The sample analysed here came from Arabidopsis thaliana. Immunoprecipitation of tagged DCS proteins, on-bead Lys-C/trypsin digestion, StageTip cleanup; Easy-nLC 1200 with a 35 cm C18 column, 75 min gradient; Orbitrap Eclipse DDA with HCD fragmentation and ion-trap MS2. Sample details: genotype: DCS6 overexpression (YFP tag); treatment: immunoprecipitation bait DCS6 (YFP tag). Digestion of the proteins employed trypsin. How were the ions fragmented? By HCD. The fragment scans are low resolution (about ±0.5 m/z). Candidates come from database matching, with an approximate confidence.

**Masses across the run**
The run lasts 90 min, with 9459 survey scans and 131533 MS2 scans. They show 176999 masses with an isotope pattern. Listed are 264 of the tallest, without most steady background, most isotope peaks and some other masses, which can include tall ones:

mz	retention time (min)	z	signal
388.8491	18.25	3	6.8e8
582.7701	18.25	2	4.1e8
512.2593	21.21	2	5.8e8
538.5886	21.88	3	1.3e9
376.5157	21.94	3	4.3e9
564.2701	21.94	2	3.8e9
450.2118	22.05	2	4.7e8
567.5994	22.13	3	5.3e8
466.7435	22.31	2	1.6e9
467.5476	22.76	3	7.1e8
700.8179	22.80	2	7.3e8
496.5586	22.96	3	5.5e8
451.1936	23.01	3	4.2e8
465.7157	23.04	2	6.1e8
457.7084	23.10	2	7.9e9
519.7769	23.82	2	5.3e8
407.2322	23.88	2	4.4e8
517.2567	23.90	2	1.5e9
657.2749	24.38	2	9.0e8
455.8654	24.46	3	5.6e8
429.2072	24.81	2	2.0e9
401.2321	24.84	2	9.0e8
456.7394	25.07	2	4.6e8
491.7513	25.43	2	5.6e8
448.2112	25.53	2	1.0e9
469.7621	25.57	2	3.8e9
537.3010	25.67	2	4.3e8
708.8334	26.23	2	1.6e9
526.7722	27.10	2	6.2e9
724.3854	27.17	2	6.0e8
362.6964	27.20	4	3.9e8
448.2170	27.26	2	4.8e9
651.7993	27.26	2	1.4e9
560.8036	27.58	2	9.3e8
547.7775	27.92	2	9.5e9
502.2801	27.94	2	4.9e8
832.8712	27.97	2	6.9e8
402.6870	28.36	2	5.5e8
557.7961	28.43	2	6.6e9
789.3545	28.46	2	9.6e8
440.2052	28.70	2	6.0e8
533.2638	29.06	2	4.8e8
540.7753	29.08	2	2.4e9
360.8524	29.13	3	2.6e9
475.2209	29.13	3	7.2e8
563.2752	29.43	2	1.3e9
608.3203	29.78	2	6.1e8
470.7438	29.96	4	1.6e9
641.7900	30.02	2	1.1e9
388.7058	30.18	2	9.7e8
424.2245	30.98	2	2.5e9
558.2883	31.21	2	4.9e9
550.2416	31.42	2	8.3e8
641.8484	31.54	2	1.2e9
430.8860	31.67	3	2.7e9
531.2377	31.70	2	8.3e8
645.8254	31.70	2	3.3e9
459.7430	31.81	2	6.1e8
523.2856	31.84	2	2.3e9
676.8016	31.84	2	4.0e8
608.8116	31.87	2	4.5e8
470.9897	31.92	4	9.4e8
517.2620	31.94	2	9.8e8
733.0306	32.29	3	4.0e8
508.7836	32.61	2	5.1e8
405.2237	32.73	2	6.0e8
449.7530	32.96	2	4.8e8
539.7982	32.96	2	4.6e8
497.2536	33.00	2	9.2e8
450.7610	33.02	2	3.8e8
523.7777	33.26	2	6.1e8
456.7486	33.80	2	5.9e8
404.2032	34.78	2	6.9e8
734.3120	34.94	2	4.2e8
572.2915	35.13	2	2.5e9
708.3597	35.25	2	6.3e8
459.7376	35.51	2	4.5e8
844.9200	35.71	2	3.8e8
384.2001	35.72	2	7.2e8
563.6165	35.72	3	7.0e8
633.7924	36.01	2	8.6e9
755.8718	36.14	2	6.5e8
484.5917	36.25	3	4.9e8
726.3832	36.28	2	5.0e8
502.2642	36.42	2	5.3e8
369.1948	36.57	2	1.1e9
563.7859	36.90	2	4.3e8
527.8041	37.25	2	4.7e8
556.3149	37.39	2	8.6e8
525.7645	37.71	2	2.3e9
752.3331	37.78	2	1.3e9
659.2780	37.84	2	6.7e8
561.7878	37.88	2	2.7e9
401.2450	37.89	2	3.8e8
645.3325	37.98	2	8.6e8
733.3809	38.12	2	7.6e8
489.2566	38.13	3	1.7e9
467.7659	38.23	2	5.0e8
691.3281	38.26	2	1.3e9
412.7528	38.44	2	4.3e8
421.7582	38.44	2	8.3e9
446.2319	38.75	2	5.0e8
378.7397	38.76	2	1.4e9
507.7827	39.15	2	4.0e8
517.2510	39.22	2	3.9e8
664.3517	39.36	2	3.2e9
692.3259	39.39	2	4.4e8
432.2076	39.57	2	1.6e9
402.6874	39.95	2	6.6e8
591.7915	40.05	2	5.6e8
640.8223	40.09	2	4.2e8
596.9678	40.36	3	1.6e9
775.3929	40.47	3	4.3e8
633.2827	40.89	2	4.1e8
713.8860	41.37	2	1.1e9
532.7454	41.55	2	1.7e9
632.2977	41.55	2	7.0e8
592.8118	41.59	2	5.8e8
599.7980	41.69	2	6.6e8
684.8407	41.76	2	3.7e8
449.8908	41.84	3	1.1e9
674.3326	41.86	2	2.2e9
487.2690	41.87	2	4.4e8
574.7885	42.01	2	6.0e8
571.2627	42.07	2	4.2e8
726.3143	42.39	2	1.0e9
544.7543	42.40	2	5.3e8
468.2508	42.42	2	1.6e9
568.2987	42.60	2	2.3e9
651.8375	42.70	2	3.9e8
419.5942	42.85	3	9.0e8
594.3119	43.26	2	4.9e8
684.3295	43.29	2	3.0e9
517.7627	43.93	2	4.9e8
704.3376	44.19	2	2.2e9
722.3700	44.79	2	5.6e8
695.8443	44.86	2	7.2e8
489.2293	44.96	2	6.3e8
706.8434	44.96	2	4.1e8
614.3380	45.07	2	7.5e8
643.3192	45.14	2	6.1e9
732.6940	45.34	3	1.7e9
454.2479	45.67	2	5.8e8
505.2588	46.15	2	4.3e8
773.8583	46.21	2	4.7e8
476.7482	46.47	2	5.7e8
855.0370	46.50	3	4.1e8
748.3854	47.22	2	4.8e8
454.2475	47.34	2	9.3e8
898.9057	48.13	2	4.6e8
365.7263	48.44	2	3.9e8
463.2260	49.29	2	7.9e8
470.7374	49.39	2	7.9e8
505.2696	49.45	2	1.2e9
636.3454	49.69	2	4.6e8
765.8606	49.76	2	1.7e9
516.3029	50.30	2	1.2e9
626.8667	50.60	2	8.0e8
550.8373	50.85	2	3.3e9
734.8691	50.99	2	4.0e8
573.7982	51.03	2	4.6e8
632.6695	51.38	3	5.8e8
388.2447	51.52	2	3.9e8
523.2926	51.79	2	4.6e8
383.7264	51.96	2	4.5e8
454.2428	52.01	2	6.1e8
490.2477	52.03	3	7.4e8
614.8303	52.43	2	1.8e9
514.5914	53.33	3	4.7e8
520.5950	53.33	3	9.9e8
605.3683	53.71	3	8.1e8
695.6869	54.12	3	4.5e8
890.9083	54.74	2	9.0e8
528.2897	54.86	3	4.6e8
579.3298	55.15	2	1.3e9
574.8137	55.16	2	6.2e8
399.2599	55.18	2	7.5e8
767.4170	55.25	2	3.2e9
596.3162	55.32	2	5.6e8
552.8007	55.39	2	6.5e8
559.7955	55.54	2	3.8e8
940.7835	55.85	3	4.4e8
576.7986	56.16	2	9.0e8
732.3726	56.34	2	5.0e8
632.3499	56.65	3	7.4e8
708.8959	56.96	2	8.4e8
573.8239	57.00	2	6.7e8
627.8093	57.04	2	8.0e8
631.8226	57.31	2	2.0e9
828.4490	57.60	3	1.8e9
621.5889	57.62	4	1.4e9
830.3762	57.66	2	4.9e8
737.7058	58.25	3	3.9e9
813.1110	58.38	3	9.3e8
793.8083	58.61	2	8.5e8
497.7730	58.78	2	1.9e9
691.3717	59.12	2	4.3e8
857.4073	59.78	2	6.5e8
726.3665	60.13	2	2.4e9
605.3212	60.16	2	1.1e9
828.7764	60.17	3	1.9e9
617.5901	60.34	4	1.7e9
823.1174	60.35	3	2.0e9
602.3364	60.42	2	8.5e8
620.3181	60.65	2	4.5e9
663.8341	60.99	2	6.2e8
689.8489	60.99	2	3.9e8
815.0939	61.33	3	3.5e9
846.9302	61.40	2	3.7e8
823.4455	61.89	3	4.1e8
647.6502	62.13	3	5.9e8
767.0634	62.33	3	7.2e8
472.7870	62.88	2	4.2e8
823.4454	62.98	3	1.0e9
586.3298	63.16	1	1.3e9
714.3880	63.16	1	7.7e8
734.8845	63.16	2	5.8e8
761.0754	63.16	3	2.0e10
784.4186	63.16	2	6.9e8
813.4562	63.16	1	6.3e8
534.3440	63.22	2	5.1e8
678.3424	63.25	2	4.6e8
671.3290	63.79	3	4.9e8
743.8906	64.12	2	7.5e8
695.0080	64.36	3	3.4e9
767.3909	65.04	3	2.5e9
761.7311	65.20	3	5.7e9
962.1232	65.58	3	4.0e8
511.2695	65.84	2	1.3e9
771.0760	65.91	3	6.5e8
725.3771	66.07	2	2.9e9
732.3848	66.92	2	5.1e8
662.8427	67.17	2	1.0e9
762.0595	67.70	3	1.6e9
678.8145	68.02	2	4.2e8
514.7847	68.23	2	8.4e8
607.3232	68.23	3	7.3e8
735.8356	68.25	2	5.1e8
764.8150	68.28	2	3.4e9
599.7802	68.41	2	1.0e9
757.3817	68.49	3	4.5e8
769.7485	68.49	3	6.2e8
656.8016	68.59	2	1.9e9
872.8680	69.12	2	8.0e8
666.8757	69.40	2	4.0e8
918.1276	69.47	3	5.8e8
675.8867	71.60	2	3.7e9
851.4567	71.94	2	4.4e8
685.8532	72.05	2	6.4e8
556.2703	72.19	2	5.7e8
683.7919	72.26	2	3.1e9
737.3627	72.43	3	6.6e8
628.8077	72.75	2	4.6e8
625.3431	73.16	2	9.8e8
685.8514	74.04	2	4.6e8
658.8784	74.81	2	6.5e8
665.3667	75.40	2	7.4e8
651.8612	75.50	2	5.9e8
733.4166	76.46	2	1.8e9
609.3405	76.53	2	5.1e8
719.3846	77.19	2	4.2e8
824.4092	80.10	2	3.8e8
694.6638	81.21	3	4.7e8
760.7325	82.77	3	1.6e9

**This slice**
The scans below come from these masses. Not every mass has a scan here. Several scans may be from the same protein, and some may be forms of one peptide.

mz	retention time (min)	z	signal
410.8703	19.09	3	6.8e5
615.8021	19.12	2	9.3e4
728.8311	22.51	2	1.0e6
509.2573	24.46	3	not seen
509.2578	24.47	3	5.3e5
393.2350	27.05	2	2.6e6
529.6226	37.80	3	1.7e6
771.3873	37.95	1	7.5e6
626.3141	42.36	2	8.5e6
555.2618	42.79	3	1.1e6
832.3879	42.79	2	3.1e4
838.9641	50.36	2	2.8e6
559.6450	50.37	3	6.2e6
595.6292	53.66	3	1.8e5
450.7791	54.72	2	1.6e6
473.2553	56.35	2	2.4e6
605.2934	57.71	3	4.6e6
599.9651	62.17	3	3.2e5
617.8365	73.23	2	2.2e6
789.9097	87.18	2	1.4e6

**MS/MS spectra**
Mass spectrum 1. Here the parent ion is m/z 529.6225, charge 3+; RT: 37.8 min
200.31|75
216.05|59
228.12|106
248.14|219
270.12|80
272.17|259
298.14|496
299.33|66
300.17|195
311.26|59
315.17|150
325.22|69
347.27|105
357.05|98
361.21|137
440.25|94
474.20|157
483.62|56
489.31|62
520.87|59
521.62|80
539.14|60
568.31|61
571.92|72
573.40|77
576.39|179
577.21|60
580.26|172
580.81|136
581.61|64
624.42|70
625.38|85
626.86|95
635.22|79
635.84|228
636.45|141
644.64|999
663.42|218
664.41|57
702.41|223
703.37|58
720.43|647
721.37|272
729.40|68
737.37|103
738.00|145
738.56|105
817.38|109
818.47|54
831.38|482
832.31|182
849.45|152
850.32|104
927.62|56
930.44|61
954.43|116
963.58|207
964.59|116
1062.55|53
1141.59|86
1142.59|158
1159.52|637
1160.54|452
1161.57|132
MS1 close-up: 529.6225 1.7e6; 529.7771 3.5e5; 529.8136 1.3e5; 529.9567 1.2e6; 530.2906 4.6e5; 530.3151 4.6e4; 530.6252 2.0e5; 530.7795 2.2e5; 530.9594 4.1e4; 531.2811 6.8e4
Marked peaks: 248.14 = y2+ | 272.17 = a2+ | 300.17 = b2+ | 361.21 = y3+ | 489.31 = y4+ | 576.39 = y5+ | 577.21 = y5+ isotope | 580.26 = y11++ | 624.42 = b5+ | 644.64 = y12++ | 663.42 = y6+ | 664.41 = y6+ isotope | 702.41 = y7-H2O+ | 720.43 = y7+ | 737.37 = y13++ | 738.56 = b6+ | 849.45 = y8+ | 850.32 = y8+ isotope | 963.58 = y9+ | 964.59 = y9+ isotope | 1062.55 = y10+ | 1141.59 = y11-H2O+ | 1142.59 = y11-NH3+ | 1159.52 = y11+ | 1160.54 = y11+ isotope
Suggested sequence: LWKPVNEGSSQITK
Match confidence: 0.99
Protein: Uncharacterized TPR repeat-containing protein At2g32450 (At2g32450, Q8S8L9)

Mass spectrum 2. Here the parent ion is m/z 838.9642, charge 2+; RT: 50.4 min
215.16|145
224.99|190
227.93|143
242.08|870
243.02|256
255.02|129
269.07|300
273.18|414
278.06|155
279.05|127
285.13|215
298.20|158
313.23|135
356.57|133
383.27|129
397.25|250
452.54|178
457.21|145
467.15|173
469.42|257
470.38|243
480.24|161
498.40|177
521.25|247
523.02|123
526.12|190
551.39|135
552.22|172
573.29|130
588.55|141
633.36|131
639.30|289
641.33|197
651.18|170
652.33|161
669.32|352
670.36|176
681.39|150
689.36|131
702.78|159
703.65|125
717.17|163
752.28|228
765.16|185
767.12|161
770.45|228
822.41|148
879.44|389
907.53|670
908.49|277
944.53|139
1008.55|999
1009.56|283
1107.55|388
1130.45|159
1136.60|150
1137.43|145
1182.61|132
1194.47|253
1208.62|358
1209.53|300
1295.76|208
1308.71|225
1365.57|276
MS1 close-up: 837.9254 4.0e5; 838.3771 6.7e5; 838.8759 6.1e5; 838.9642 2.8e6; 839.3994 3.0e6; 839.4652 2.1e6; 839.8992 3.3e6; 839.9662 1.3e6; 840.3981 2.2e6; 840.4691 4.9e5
Marked peaks: 255.02 = b3-H2O+ | 269.07 = y2+ | 273.18 = b3+ | 469.42 = b5+ | 552.22 = y5+ or b6-H2O+ | 641.33 = a7+ | 669.32 = b7+ | 670.36 = b7+ isotope | 681.39 = y6+ | 767.12 = y14++ | 770.45 = b8+ | 907.53 = y8+ | 908.49 = y8+ isotope | 1008.55 = y9+ | 1009.56 = y9+ isotope | 1107.55 = y10+ | 1182.61 = b12+ | 1208.62 = y11+ | 1209.53 = y11+ isotope | 1295.76 = b13+
Suggested sequence: SGKPVTVTPEEGILIH
Match confidence: 0.99
Protein: Histone deacetylase HDT1 (HDT1, Q9FVE6)

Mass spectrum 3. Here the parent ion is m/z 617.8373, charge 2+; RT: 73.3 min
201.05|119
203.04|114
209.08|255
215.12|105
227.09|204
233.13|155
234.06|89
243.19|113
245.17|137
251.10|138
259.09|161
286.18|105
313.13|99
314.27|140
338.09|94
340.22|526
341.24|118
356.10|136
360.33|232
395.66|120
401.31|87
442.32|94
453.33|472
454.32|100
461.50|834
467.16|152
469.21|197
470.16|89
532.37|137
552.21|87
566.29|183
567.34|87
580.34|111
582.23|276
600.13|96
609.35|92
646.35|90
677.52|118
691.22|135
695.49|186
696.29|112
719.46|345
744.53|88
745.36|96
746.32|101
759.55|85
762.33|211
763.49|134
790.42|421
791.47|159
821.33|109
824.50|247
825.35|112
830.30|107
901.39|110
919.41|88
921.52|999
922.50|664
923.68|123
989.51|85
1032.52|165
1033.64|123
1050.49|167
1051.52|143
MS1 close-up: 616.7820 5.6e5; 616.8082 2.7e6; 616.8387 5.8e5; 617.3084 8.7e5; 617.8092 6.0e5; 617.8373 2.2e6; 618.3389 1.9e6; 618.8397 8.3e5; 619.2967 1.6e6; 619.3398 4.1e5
Marked peaks: 203.04 = y2+ | 286.18 = a3+ | 314.27 = b3+ | 340.22 = y3+ | 453.33 = y4+ | 454.32 = y4+ isotope | 461.50 = y8++ | 566.29 = y5+ | 567.34 = y5+ isotope | 695.49 = y6+ | 824.50 = y7+ | 825.35 = y7+ isotope | 921.52 = y8+ | 922.50 = y8+ isotope | 1032.52 = b9+ | 1033.64 = b9+ isotope | 1050.49 = y9+
Suggested sequence: AIEPEEILHAL
Match confidence: 0.99
Protein: Similarity to chromosome condensation protein (Q9FHQ7)

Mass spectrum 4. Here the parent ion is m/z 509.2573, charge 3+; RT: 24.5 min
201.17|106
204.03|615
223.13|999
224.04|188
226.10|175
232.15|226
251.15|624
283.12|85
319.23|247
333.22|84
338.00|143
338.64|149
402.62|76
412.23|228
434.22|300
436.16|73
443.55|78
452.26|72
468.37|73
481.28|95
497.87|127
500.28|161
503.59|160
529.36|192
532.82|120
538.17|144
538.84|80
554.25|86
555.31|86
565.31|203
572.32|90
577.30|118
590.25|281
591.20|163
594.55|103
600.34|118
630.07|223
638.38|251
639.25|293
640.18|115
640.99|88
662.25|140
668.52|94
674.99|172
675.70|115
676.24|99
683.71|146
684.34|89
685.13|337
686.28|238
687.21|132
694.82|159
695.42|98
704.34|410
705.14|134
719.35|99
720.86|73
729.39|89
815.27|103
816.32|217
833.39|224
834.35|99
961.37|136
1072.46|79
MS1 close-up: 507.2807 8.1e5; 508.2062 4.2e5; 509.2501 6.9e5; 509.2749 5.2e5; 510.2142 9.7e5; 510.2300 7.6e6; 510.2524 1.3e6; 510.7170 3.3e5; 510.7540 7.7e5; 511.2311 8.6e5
Marked peaks: 204.03 = y2+ | 223.13 = a2+ | 226.10 = b4++ | 251.15 = b2+ | 283.12 = b5++ | 319.23 = y3+ | 402.62 = b7-H2O++ | 434.22 = y4+ | 481.28 = y9++ | 503.59 = precursor-H2O+++ | 565.31 = b5+ | 572.32 = y6-H2O+ | 590.25 = y6+ | 638.38 = y12++ | 694.82 = y13++ | 704.34 = y7+ | 705.14 = y7+ isotope | 816.32 = y8-NH3+ | 833.39 = y8+ | 834.35 = y8+ isotope | 961.37 = y9+
Suggested sequence: HISLNKENGVDDGK
Match confidence: 0.99
Protein: P-loop containing nucleoside triphosphate hydrolases superfamily protein (At3g19740, F4JCC9)

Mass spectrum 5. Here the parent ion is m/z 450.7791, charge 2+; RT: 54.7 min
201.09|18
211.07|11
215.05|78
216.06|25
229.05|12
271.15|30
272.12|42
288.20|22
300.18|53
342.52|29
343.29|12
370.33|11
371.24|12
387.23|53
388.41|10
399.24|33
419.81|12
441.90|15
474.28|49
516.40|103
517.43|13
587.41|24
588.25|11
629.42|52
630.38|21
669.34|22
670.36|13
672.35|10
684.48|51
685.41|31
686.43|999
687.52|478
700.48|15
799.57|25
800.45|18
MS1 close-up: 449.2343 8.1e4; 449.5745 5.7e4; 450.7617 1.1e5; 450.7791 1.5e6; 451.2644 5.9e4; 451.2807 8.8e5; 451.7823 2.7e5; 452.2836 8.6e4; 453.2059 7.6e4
Marked peaks: 215.05 = b2+ | 271.15 = y2-NH3+ | 272.12 = b3+ | 288.20 = y2+ | 387.23 = y3+ | 388.41 = y3+ isotope | 516.40 = y4+ | 517.43 = y4+ isotope | 629.42 = y5+ | 630.38 = y5+ isotope | 669.34 = y6-NH3+ | 686.43 = y6+ | 687.52 = y6+ isotope | 799.57 = y7+
Suggested sequence: TIGLEVLR
Match confidence: 0.99
Protein: Protein NLP2 (NLP2, Q7X9B9) (or a close relative)

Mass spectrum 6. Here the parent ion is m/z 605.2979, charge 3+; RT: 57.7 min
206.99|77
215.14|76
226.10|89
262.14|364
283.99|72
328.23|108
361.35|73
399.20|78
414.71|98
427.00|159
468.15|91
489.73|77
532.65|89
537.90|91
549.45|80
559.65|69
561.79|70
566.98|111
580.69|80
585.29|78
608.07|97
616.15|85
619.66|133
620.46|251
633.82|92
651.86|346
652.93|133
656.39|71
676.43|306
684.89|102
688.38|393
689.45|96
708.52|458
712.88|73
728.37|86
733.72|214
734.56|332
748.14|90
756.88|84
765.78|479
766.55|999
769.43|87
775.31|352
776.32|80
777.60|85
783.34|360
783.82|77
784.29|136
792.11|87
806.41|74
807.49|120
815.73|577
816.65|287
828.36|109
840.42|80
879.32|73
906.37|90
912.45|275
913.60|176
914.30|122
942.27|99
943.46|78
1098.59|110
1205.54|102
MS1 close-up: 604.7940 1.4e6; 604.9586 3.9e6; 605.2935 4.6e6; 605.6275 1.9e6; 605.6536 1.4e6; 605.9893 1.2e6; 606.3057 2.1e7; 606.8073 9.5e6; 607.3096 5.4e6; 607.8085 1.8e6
Marked peaks: 262.14 = y2+ | 361.35 = y3+ | 399.20 = b4+ | 651.86 = y11++ | 688.38 = y6+ | 689.45 = y6+ isotope | 708.52 = y12++ | 756.88 = y13-H2O++ | 765.78 = y13++ | 775.31 = y7+ | 776.32 = y7+ isotope | 806.41 = y14-H2O++ | 815.73 = y14++ | 912.45 = y8+ | 913.60 = y8+ isotope | 1098.59 = y9+ | 1205.54 = b11-H2O+
Suggested sequence: ALVDLGM[Oxidation]WHSPTEVDK
Match confidence: 0.99
Protein: Similarity to chromosome condensation protein (Q9FHQ7)

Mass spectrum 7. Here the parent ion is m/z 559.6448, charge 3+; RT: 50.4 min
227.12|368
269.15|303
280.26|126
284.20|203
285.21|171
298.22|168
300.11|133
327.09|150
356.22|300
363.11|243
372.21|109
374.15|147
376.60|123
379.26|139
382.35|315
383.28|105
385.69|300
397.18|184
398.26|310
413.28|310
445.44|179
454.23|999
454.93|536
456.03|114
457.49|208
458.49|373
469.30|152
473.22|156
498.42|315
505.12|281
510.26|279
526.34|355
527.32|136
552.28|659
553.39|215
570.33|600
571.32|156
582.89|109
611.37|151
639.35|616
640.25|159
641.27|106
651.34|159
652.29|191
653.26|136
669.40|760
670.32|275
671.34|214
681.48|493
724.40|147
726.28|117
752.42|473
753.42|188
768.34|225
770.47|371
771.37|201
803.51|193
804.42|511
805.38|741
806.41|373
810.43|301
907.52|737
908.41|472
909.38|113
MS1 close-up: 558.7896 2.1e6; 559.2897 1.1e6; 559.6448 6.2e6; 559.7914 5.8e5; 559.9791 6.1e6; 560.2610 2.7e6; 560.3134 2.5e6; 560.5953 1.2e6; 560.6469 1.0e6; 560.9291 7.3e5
The same neutral mass as scan 2, in a different charge state and at about the same time. Recurring here: that scan's b5+, b7+, b8+, y2+, y6+ and y8+.
Marked peaks: 269.15 = y2+ | 382.35 = y3+ | 383.28 = y3+ isotope | 385.69 = b8++ | 445.44 = y8-H2O++ | 454.23 = y8++ | 469.30 = b5+ | 505.12 = y9++ | 552.28 = y5+ | 553.39 = y5+ isotope | 570.33 = b6+ | 571.32 = b6+ isotope | 582.89 = b12-H2O++ | 669.40 = b7+ | 670.32 = b7+ isotope | 681.48 = y6+ | 770.47 = b8+ | 771.37 = b8+ isotope | 810.43 = y7+ | 907.52 = y8+ | 908.41 = y8+ isotope
Suggested sequence: SGKPVTVTPEEGILIH
Match confidence: 0.99
Protein: Histone deacetylase HDT1 (HDT1, Q9FVE6)

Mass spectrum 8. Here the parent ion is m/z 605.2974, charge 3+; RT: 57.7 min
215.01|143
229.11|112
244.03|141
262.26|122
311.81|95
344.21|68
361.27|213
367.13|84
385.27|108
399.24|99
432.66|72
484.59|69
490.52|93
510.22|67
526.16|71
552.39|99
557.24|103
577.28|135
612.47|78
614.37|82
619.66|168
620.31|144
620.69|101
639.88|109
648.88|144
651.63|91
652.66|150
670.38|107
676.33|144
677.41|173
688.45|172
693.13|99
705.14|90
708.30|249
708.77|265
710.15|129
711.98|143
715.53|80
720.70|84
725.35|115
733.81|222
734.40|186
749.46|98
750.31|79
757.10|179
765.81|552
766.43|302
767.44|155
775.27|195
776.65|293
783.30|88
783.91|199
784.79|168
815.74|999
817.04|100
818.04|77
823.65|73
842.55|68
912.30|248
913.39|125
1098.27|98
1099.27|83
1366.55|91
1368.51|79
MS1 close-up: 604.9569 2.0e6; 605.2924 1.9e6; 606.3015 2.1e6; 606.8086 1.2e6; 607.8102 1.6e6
The same precursor as scan 6 and at about the same time. Shared peaks include that scan's y3+, y6+, y7+, y8+, y11++, y12++, y13++ and y14++.
Marked peaks: 244.03 = y2-H2O+ | 262.26 = y2+ | 344.21 = y3-NH3+ | 361.27 = y3+ | 367.13 = y9+++ | 399.24 = b4+ | 612.47 = b11++ | 614.37 = y10-H2O++ | 651.63 = y11++ | 670.38 = y6-H2O+ | 688.45 = y6+ | 708.77 = y12++ | 765.81 = y13++ | 775.27 = y7+ | 815.74 = y14++ | 912.30 = y8+ | 913.39 = y8+ isotope
Suggested sequence: ALVDLGM[Oxidation]WHSPTEVDK
Match confidence: 0.99
Protein: Similarity to chromosome condensation protein (Q9FHQ7)

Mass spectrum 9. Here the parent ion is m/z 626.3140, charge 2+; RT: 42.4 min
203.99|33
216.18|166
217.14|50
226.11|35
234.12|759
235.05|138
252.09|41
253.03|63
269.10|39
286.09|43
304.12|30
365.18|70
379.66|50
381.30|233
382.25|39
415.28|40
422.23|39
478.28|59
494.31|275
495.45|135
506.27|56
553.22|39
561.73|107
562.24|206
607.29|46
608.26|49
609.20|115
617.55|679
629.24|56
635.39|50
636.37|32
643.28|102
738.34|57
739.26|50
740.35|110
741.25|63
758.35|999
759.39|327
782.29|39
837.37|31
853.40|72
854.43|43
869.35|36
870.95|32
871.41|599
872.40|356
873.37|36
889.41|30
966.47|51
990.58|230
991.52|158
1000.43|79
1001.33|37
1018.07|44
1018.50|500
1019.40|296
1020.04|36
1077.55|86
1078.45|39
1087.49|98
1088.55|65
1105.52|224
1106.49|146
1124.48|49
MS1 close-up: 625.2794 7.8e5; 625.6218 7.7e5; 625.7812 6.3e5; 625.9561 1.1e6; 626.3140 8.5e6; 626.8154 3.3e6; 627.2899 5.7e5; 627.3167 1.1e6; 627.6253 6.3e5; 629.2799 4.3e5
Marked peaks: 216.18 = y2-H2O+ | 234.12 = y2+ | 269.10 = b2-NH3+ | 286.09 = b2+ | 381.30 = y3+ | 382.25 = y3+ isotope | 415.28 = b3+ | 494.31 = y4+ | 562.24 = y9++ | 609.20 = y5+ | 617.55 = precursor-H2O++ | 643.28 = b5+ | 738.34 = y6+ | 740.35 = b6-H2O+ | 758.35 = b6+ | 759.39 = b6+ isotope | 837.37 = y7+ | 853.40 = b7-H2O+ | 871.41 = b7+ | 872.40 = b7+ isotope | 966.47 = y8+ | 990.58 = a8+ | 1000.43 = b8-H2O+ | 1001.33 = b8-H2O+ isotope | 1018.50 = b8+ | 1019.40 = b8+ isotope | 1077.55 = a9+ | 1087.49 = b9-H2O+ | 1105.52 = b9+ | 1106.49 = b9+ isotope
Suggested sequence: EREVEDLFSK
Match confidence: 0.99
Protein: Serine/arginine-rich-splicing factor SR34 (SR34, O22315) (or a close relative)

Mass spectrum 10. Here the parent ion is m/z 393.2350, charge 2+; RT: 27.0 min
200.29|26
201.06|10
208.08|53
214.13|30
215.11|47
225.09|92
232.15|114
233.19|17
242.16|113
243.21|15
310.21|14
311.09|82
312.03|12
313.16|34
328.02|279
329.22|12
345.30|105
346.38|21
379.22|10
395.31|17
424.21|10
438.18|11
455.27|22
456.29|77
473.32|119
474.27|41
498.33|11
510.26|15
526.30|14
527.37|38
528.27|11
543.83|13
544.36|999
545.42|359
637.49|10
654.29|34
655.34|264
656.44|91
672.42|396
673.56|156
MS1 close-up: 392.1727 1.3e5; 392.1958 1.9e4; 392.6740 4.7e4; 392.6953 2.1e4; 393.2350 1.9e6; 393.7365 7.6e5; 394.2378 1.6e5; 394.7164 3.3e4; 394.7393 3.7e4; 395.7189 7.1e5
Marked peaks: 215.11 = y2-NH3+ | 225.09 = b2-NH3+ | 232.15 = y2+ | 242.16 = b2+ | 313.16 = b3+ | 345.30 = y3+ | 455.27 = y4-H2O+ | 456.29 = y4-NH3+ | 473.32 = y4+ | 474.27 = y4+ isotope | 527.37 = y5-NH3+ | 528.27 = y5-NH3+ isotope | 544.36 = y5+ | 545.42 = y5+ isotope | 655.34 = y6-NH3+ | 656.44 = y6-NH3+ isotope | 672.42 = y6+ | 673.56 = y6+ isotope
Suggested sequence: IQAQLGR
Match confidence: 0.99
Protein: Expressed protein (At2g36410, Q9SJR4)

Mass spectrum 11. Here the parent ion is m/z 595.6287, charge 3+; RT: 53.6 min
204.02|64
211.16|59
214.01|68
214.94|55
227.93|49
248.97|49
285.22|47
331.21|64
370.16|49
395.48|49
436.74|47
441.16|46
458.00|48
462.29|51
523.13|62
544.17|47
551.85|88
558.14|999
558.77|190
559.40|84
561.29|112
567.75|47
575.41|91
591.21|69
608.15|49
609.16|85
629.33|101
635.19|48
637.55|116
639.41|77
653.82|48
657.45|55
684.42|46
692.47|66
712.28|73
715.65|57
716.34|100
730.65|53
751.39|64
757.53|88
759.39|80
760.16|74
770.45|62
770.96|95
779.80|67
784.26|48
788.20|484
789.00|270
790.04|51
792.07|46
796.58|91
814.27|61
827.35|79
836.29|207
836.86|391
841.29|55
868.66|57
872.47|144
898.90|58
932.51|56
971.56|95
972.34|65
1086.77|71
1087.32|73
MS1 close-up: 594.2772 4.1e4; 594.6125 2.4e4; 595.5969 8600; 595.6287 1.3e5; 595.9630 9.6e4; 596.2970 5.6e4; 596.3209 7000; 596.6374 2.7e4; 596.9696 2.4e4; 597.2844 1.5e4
Marked peaks: 211.16 = b2+ | 558.14 = y15+++ | 629.33 = y5+ | 716.34 = y12++ | 757.53 = y6+ | 759.39 = y13++ | 788.20 = y14++ | 814.27 = b8+ | 836.86 = y15++ | 872.47 = y7+ | 971.56 = y8+
Suggested sequence: LPGSSAWDVDKGNPWR
Match confidence: 0.99
Protein: NF-X1-type zinc finger protein NFXL1 (NFXL1, Q9SY59)

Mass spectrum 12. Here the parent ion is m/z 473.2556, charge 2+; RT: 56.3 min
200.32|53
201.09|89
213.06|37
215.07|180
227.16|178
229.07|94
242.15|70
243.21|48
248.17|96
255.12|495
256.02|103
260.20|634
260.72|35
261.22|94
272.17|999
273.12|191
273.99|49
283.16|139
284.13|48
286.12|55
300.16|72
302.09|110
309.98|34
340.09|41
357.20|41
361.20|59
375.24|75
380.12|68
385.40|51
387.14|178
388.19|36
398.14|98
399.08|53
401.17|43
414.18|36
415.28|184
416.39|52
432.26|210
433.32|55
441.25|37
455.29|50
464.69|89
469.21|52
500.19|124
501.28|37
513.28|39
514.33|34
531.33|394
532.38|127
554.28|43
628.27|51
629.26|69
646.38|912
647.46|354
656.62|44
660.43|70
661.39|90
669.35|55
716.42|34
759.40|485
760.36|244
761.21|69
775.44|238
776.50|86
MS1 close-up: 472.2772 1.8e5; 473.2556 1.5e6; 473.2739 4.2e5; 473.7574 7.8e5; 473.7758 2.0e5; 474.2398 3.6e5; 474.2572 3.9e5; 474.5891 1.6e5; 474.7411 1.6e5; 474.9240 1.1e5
Marked peaks: 260.20 = y2+ | 272.17 = a2+ | 300.16 = b2+ | 357.20 = y3-H2O+ | 375.24 = y3+ | 387.14 = a3+ | 414.18 = y4-H2O+ | 415.28 = b3+ or y4-NH3+ | 432.26 = y4+ | 433.32 = y4+ isotope | 513.28 = y5-H2O+ | 531.33 = y5+ | 532.38 = y5+ isotope | 628.27 = y6-H2O+ | 646.38 = y6+ | 647.46 = y6+ isotope | 759.40 = y7+ | 760.36 = y7+ isotope
Suggested sequence: WIDVGDLK
Match confidence: 0.99
Protein: P-loop containing nucleoside triphosphate hydrolases superfamily protein (At3g19740, F4JCC9)

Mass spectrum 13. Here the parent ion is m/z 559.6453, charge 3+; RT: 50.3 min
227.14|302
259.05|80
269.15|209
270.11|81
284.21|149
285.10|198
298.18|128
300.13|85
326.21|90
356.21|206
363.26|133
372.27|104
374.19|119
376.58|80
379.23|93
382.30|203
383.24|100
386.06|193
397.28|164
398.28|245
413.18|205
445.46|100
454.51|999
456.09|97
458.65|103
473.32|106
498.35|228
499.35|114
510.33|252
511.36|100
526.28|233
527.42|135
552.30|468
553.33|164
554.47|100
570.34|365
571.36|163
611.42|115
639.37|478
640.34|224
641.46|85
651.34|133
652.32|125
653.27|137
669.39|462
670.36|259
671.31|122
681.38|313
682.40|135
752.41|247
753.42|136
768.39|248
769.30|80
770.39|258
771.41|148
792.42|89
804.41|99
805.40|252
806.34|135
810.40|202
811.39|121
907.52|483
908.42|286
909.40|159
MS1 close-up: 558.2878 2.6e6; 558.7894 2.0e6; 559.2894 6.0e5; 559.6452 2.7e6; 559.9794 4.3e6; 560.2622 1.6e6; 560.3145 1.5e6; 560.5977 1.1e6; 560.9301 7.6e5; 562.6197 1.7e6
Same neutral mass as scan 2, at another charge and at about the same time. The peaks in common include scan 2's b7+, b8+, y2+, y6+ and y8+.
Marked peaks: 269.15 = y2+ | 376.58 = b8-H2O++ | 382.30 = y3+ | 454.51 = y8++ | 552.30 = y5+ | 570.34 = b6+ | 571.36 = b6+ isotope | 639.37 = b13-H2O++ | 651.34 = b7-H2O+ | 669.39 = b7+ | 670.36 = b7+ isotope | 681.38 = y6+ | 682.40 = y6+ isotope | 752.41 = b8-H2O+ or b15-H2O++ | 770.39 = b8+ | 771.41 = b8+ isotope | 792.42 = y7-H2O+ | 810.40 = y7+ | 811.39 = y7+ isotope | 907.52 = y8+ | 908.42 = y8+ isotope
Suggested sequence: SGKPVTVTPEEGILIH
Match confidence: 0.99
Protein: Histone deacetylase HDT1 (HDT1, Q9FVE6)

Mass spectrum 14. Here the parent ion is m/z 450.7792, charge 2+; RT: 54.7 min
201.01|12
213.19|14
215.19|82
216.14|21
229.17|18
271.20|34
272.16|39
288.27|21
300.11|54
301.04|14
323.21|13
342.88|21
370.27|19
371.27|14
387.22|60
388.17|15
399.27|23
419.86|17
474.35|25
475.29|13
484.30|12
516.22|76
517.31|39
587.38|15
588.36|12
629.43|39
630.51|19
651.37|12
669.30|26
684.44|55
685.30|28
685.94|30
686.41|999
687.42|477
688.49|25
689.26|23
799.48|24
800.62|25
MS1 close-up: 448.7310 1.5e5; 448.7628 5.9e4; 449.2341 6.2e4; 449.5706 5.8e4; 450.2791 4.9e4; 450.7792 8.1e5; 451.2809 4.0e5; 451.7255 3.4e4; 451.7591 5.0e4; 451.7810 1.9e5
Same precursor as scan 5 and at about the same time. Recurring here: scan 5's b2+, b3+, y2+, y3+, y4+, y5+, y6+ and y7+.
Marked peaks: 215.19 = b2+ | 271.20 = y2-NH3+ | 272.16 = b3+ | 288.27 = y2+ | 387.22 = y3+ | 388.17 = y3+ isotope | 516.22 = y4+ | 629.43 = y5+ | 630.51 = y5+ isotope | 669.30 = y6-NH3+ | 686.41 = y6+ | 687.42 = y6+ isotope | 799.48 = y7+
Suggested sequence: TIGLEVLR
Match confidence: 0.99
Protein: Protein NLP2 (NLP2, Q7X9B9) (or a close relative)

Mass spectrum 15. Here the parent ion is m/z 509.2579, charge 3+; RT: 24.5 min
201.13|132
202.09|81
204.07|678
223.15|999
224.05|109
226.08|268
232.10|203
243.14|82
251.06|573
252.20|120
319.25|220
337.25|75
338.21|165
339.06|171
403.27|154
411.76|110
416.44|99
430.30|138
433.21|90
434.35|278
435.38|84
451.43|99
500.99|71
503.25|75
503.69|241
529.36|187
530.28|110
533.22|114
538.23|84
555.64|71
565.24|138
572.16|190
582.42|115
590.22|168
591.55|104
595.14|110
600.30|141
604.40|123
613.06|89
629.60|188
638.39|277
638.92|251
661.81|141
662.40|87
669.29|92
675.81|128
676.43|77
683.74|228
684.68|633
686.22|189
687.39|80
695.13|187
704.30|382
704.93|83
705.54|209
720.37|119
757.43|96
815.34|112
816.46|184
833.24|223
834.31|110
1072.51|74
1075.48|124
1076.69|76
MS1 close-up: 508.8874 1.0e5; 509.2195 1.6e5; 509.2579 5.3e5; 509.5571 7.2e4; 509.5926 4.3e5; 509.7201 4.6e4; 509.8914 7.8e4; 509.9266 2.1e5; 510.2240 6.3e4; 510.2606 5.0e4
Same precursor as scan 4 and at about the same time. Recurring here: scan 4's b5+, y2+, y3+, y6+, y7+, y8+, y12++ and y13++.
Marked peaks: 204.07 = y2+ | 223.15 = a2+ | 226.08 = b4++ | 251.06 = b2+ | 319.25 = y3+ | 338.21 = b3+ | 411.76 = b7++ | 433.21 = b4-H2O+ | 451.43 = b4+ | 503.25 = precursor-H2O+++ | 533.22 = y5+ | 565.24 = b5+ | 572.16 = y6-H2O+ | 590.22 = y6+ | 595.14 = y11++ or b11-H2O++ | 604.40 = b11++ | 638.39 = y12++ | 661.81 = b12++ | 676.43 = b6-NH3+ | 695.13 = y13++ | 704.30 = y7+ | 833.24 = y8+ | 834.31 = y8+ isotope | 1075.48 = y10+
Suggested sequence: HISLNKENGVDDGK
Match confidence: 0.99
Protein: P-loop containing nucleoside triphosphate hydrolases superfamily protein (At3g19740, F4JCC9)

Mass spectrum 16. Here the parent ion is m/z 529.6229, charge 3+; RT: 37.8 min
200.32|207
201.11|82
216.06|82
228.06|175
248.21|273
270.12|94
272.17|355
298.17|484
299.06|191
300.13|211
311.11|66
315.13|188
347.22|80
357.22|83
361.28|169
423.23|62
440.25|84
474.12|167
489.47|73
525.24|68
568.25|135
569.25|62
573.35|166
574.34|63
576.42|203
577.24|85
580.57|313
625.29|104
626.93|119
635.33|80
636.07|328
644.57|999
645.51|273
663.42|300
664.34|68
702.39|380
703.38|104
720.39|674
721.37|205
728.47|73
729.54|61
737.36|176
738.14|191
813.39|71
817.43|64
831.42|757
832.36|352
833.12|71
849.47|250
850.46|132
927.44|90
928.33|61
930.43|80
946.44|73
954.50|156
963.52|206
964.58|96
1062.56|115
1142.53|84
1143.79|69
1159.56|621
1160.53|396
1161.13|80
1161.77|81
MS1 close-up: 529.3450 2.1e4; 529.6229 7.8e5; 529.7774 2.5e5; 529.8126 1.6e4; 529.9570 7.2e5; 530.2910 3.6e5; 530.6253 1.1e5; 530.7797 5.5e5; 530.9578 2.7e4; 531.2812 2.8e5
Same precursor as scan 1 and at about the same time. Recurring here: that scan's y7+, y8+, y9+, y10+, y11+, y11++, y12++ and y13++.
Marked peaks: 248.21 = y2+ | 272.17 = a2+ | 300.13 = b2+ | 361.28 = y3+ | 489.47 = y4+ | 525.24 = b4+ | 576.42 = y5+ | 577.24 = y5+ isotope | 580.57 = y11++ | 635.33 = y12-H2O++ | 644.57 = y12++ | 663.42 = y6+ | 664.34 = y6+ isotope | 720.39 = y7+ | 721.37 = y7+ isotope | 728.47 = y13-H2O++ | 737.36 = y13++ | 849.47 = y8+ | 850.46 = y8+ isotope | 946.44 = y9-NH3+ | 963.52 = y9+ | 964.58 = y9+ isotope | 1062.56 = y10+ | 1159.56 = y11+ | 1160.53 = y11+ isotope
Suggested sequence: LWKPVNEGSSQITK
Match confidence: 0.99
Protein: Uncharacterized TPR repeat-containing protein At2g32450 (At2g32450, Q8S8L9)

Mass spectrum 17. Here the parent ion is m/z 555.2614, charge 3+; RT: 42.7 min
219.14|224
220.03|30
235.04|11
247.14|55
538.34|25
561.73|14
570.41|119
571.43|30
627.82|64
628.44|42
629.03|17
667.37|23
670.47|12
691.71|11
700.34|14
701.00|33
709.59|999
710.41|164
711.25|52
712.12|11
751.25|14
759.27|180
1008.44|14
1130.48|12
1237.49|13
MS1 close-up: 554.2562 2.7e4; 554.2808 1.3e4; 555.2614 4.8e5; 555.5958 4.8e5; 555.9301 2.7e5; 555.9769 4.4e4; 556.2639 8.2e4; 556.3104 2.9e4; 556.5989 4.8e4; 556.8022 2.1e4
Marked peaks: 219.14 = a2+ | 247.14 = b2+ | 538.34 = y4+ | 570.41 = y9++ | 627.82 = y10++ | 667.37 = y5+ | 709.59 = y11++ | 759.27 = y12++
Suggested sequence: FVYDNSRDESYLR
Match confidence: 0.99
Protein: H/ACA ribonucleoprotein complex subunit 4 (CBF5, Q9LD90)

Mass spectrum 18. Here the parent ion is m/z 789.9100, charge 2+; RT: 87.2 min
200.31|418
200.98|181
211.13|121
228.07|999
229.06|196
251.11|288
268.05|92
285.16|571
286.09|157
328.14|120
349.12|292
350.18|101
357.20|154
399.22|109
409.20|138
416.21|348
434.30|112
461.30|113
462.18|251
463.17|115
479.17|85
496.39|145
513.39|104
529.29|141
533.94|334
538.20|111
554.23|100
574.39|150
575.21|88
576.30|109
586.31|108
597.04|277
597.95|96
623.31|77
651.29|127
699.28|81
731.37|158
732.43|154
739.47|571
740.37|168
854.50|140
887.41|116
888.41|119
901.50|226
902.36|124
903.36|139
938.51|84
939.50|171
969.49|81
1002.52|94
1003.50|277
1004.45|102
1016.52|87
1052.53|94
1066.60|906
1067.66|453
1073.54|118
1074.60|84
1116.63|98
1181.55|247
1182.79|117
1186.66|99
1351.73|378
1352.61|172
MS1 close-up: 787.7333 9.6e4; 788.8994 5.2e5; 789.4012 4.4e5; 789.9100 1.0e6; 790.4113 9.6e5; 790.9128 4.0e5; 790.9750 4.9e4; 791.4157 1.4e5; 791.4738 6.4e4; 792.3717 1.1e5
Marked peaks: 200.31 = a2+ or y3-NH3++ | 211.13 = b2-NH3+ | 228.07 = b2+ | 268.05 = b3-NH3+ | 285.16 = b3+ | 416.21 = y3+ | 513.39 = b5+ | 529.29 = y4+ | 533.94 = y9++ | 739.47 = y6+ | 740.37 = y6+ isotope | 854.50 = y7+ | 969.49 = y8+ | 1066.60 = y9+ | 1067.66 = y9+ isotope | 1181.55 = y10+ | 1351.73 = y12+ | 1352.61 = y12+ isotope
Suggested sequence: NIGLDPDDPILHLF
Match confidence: 0.99
Protein: hypothetical protein (AT9943_LOCUS14067, A0A7G2ESL0)

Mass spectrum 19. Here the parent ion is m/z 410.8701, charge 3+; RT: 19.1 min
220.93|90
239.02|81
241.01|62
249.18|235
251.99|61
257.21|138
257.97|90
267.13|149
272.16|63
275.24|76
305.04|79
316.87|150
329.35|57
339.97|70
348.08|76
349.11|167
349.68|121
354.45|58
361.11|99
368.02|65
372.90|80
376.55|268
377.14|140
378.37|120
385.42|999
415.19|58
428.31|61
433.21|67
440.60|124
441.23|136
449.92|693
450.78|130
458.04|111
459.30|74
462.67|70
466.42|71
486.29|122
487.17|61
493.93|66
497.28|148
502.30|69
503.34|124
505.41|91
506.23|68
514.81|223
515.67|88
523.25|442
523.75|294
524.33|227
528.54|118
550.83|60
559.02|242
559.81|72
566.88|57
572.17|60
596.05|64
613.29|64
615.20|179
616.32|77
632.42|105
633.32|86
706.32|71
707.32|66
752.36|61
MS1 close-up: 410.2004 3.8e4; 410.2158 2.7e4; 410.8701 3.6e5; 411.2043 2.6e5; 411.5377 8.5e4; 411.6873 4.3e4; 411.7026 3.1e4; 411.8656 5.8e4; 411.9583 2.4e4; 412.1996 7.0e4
Marked peaks: 316.87 = y5++ | 385.42 = y6++ | 449.92 = y7++ | 486.29 = y4-NH3+ | 503.34 = y4+ | 523.25 = y8++ | 559.02 = y9++ | 632.42 = y5+
Suggested sequence: GGAFEHEATRR
Match confidence: 0.99
Protein: P-loop containing nucleoside triphosphate hydrolases superfamily protein (At3g19740, F4JCC9)

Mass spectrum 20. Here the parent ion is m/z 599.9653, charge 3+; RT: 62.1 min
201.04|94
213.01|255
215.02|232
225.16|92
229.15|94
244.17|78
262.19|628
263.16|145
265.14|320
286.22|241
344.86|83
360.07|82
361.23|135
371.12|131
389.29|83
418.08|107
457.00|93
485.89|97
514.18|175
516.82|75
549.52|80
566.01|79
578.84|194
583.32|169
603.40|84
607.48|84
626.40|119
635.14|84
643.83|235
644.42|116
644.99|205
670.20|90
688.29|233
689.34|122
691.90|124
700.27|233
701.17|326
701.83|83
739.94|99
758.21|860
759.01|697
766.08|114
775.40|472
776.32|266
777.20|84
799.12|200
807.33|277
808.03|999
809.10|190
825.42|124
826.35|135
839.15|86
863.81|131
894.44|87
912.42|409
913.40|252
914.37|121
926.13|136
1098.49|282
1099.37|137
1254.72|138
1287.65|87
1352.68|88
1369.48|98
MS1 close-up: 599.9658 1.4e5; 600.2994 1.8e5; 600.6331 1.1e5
Compared with scan 8, this peptide measures about 16.00 Da lighter. Recurring here: that scan's y2+, y3+, y6+, y7+ and y8+. Shifted by that mass, divided by the ion's charge: scan 8's y11++ to 643.83, y13++ to 758.21, y14++ to 807.33.
Marked peaks: 244.17 = y2-H2O+ | 262.19 = y2+ | 344.86 = y6++ | 361.23 = y3+ | 457.00 = y8++ | 643.83 = y11++ | 688.29 = y6+ | 689.34 = y6+ isotope | 700.27 = b7+ or y12++ | 758.21 = y13++ | 775.40 = y7+ | 776.32 = y7+ isotope | 807.33 = y14++ | 826.35 = b15++ | 863.81 = y15++ | 894.44 = y8-H2O+ | 912.42 = y8+ | 913.40 = y8+ isotope | 1098.49 = y9+ | 1099.37 = y9+ isotope
Suggested sequence: ALVDLGMWHSPTEVDK
Match confidence: 0.99
Protein: Similarity to chromosome condensation protein (Q9FHQ7)

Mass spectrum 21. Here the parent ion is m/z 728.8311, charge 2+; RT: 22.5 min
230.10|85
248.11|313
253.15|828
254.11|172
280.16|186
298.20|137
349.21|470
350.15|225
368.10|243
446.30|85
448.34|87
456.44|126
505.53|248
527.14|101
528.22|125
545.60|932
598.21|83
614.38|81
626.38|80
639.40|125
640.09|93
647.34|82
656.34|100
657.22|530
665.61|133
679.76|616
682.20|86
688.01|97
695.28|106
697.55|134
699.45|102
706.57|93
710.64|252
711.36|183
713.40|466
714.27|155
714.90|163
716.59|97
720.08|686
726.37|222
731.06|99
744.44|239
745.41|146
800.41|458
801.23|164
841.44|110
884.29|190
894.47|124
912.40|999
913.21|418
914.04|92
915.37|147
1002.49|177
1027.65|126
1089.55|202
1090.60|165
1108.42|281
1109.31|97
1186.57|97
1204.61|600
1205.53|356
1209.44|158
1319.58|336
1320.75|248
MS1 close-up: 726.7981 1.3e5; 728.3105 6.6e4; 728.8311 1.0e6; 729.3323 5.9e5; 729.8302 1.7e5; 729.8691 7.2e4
Marked peaks: 248.11 = y2+ | 253.15 = b2+ | 349.21 = y3+ | 368.10 = b3+ | 448.34 = y4+ | 545.60 = y11++ | 657.22 = b6+ | 713.40 = y7+ | 714.27 = y7+ isotope | 720.08 = precursor-H2O++ | 800.41 = y8+ | 801.23 = y8+ isotope | 841.44 = b8+ | 912.40 = b9+ | 913.21 = b9+ isotope | 915.37 = y9+ | 1002.49 = y10+ | 1089.55 = y11+ | 1090.60 = y11+ isotope | 1108.42 = b11+ | 1109.31 = b11+ isotope | 1186.57 = y12-H2O+ | 1204.61 = y12+ | 1205.53 = y12+ isotope | 1209.44 = b12+ | 1319.58 = y13+ | 1320.75 = y13+ isotope
Suggested sequence: HDDSSDSPAPVTTK
Match confidence: 0.99
Protein: H/ACA ribonucleoprotein complex subunit 4 (CBF5, Q9LD90)

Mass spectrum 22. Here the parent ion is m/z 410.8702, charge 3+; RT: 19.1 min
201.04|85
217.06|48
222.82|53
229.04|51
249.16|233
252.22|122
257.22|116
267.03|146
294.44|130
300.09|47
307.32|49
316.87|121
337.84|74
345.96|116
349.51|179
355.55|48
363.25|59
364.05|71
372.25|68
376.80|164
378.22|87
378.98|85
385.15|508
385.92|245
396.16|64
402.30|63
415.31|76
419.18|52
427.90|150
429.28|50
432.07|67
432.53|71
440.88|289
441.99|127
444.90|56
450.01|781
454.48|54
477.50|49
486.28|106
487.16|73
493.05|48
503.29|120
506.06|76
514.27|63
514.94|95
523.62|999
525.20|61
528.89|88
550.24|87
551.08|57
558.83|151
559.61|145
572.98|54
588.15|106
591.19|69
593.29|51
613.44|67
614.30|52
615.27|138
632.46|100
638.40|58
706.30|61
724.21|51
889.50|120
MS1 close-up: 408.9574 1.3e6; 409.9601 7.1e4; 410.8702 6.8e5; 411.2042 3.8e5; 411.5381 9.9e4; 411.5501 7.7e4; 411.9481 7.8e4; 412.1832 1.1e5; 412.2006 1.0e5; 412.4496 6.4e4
The same precursor as scan 19 and at about the same time. Shared peaks include scan 19's y4+, y5+, y5++, y6++, y7++, y8++ and y9++.
Marked peaks: 252.22 = y4++ | 257.22 = y6+++ | 316.87 = y5++ | 349.51 = y8+++ | 385.15 = y6++ | 440.88 = y7-H2O++ | 450.01 = y7++ | 486.28 = y4-NH3+ | 503.29 = y4+ | 523.62 = y8++ | 528.89 = b10++ | 558.83 = y9++ | 632.46 = y5+
Suggested sequence: GGAFEHEATRR
Match confidence: 0.99
Protein: P-loop containing nucleoside triphosphate hydrolases superfamily protein (At3g19740, F4JCC9)

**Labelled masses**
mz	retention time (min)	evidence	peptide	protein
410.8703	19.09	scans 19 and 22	GGAFEHEATRR	P-loop containing nucleoside triphosphate hydrolases superfamily protein (F4JCC9)
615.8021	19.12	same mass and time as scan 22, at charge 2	GGAFEHEATRR	P-loop containing nucleoside triphosphate hydrolases superfamily protein (F4JCC9)
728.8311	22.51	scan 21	HDDSSDSPAPVTTK	CBF5
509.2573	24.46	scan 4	HISLNKENGVDDGK	P-loop containing nucleoside triphosphate hydrolases superfamily protein (F4JCC9)
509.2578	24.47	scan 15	HISLNKENGVDDGK	P-loop containing nucleoside triphosphate hydrolases superfamily protein (F4JCC9)
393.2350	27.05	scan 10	IQAQLGR	Expressed protein (Q9SJR4)
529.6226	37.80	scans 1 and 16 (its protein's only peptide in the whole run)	LWKPVNEGSSQITK	At2g32450 (rests on one peptide)
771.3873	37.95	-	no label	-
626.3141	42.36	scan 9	EREVEDLFSK	SR34 (or a close relative)
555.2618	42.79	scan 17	FVYDNSRDESYLR	CBF5
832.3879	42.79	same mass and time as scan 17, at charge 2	FVYDNSRDESYLR	CBF5
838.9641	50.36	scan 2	SGKPVTVTPEEGILIH	HDT1
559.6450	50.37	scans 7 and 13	SGKPVTVTPEEGILIH	HDT1
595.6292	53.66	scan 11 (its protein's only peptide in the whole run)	LPGSSAWDVDKGNPWR	NFXL1 (rests on one peptide)
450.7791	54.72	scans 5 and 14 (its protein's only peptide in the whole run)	TIGLEVLR	NLP2 (or a close relative) (rests on one peptide)
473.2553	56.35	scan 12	WIDVGDLK	P-loop containing nucleoside triphosphate hydrolases superfamily protein (F4JCC9)
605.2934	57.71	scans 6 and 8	ALVDLGM[Oxidation]WHSPTEVDK	Similarity to chromosome condensation protein (Q9FHQ7)
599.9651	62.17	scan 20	ALVDLGMWHSPTEVDK	Similarity to chromosome condensation protein (Q9FHQ7)
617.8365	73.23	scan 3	AIEPEEILHAL	Similarity to chromosome condensation protein (Q9FHQ7)
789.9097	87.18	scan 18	NIGLDPDDPILHLF	hypothetical protein (A0A7G2ESL0)

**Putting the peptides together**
- Scans 3, 6, 8 and 20: 2 peptides of Similarity to chromosome condensation protein (Q9FHQ7). These scans cover residues 589-599 and 655-670 of its 1076 residues.
- Scans 4, 12, 15, 19 and 22: 3 peptides of P-loop containing nucleoside triphosphate hydrolases superfamily protein (At3g19740, F4JCC9). These scans cover residues 95-108, 427-434 and 815-825 of its 993 residues.
- Scans 17 and 21: 2 peptides of H/ACA ribonucleoprotein complex subunit 4 (CBF5, Q9LD90). These scans cover residues 262-274 and 444-457 of its 565 residues.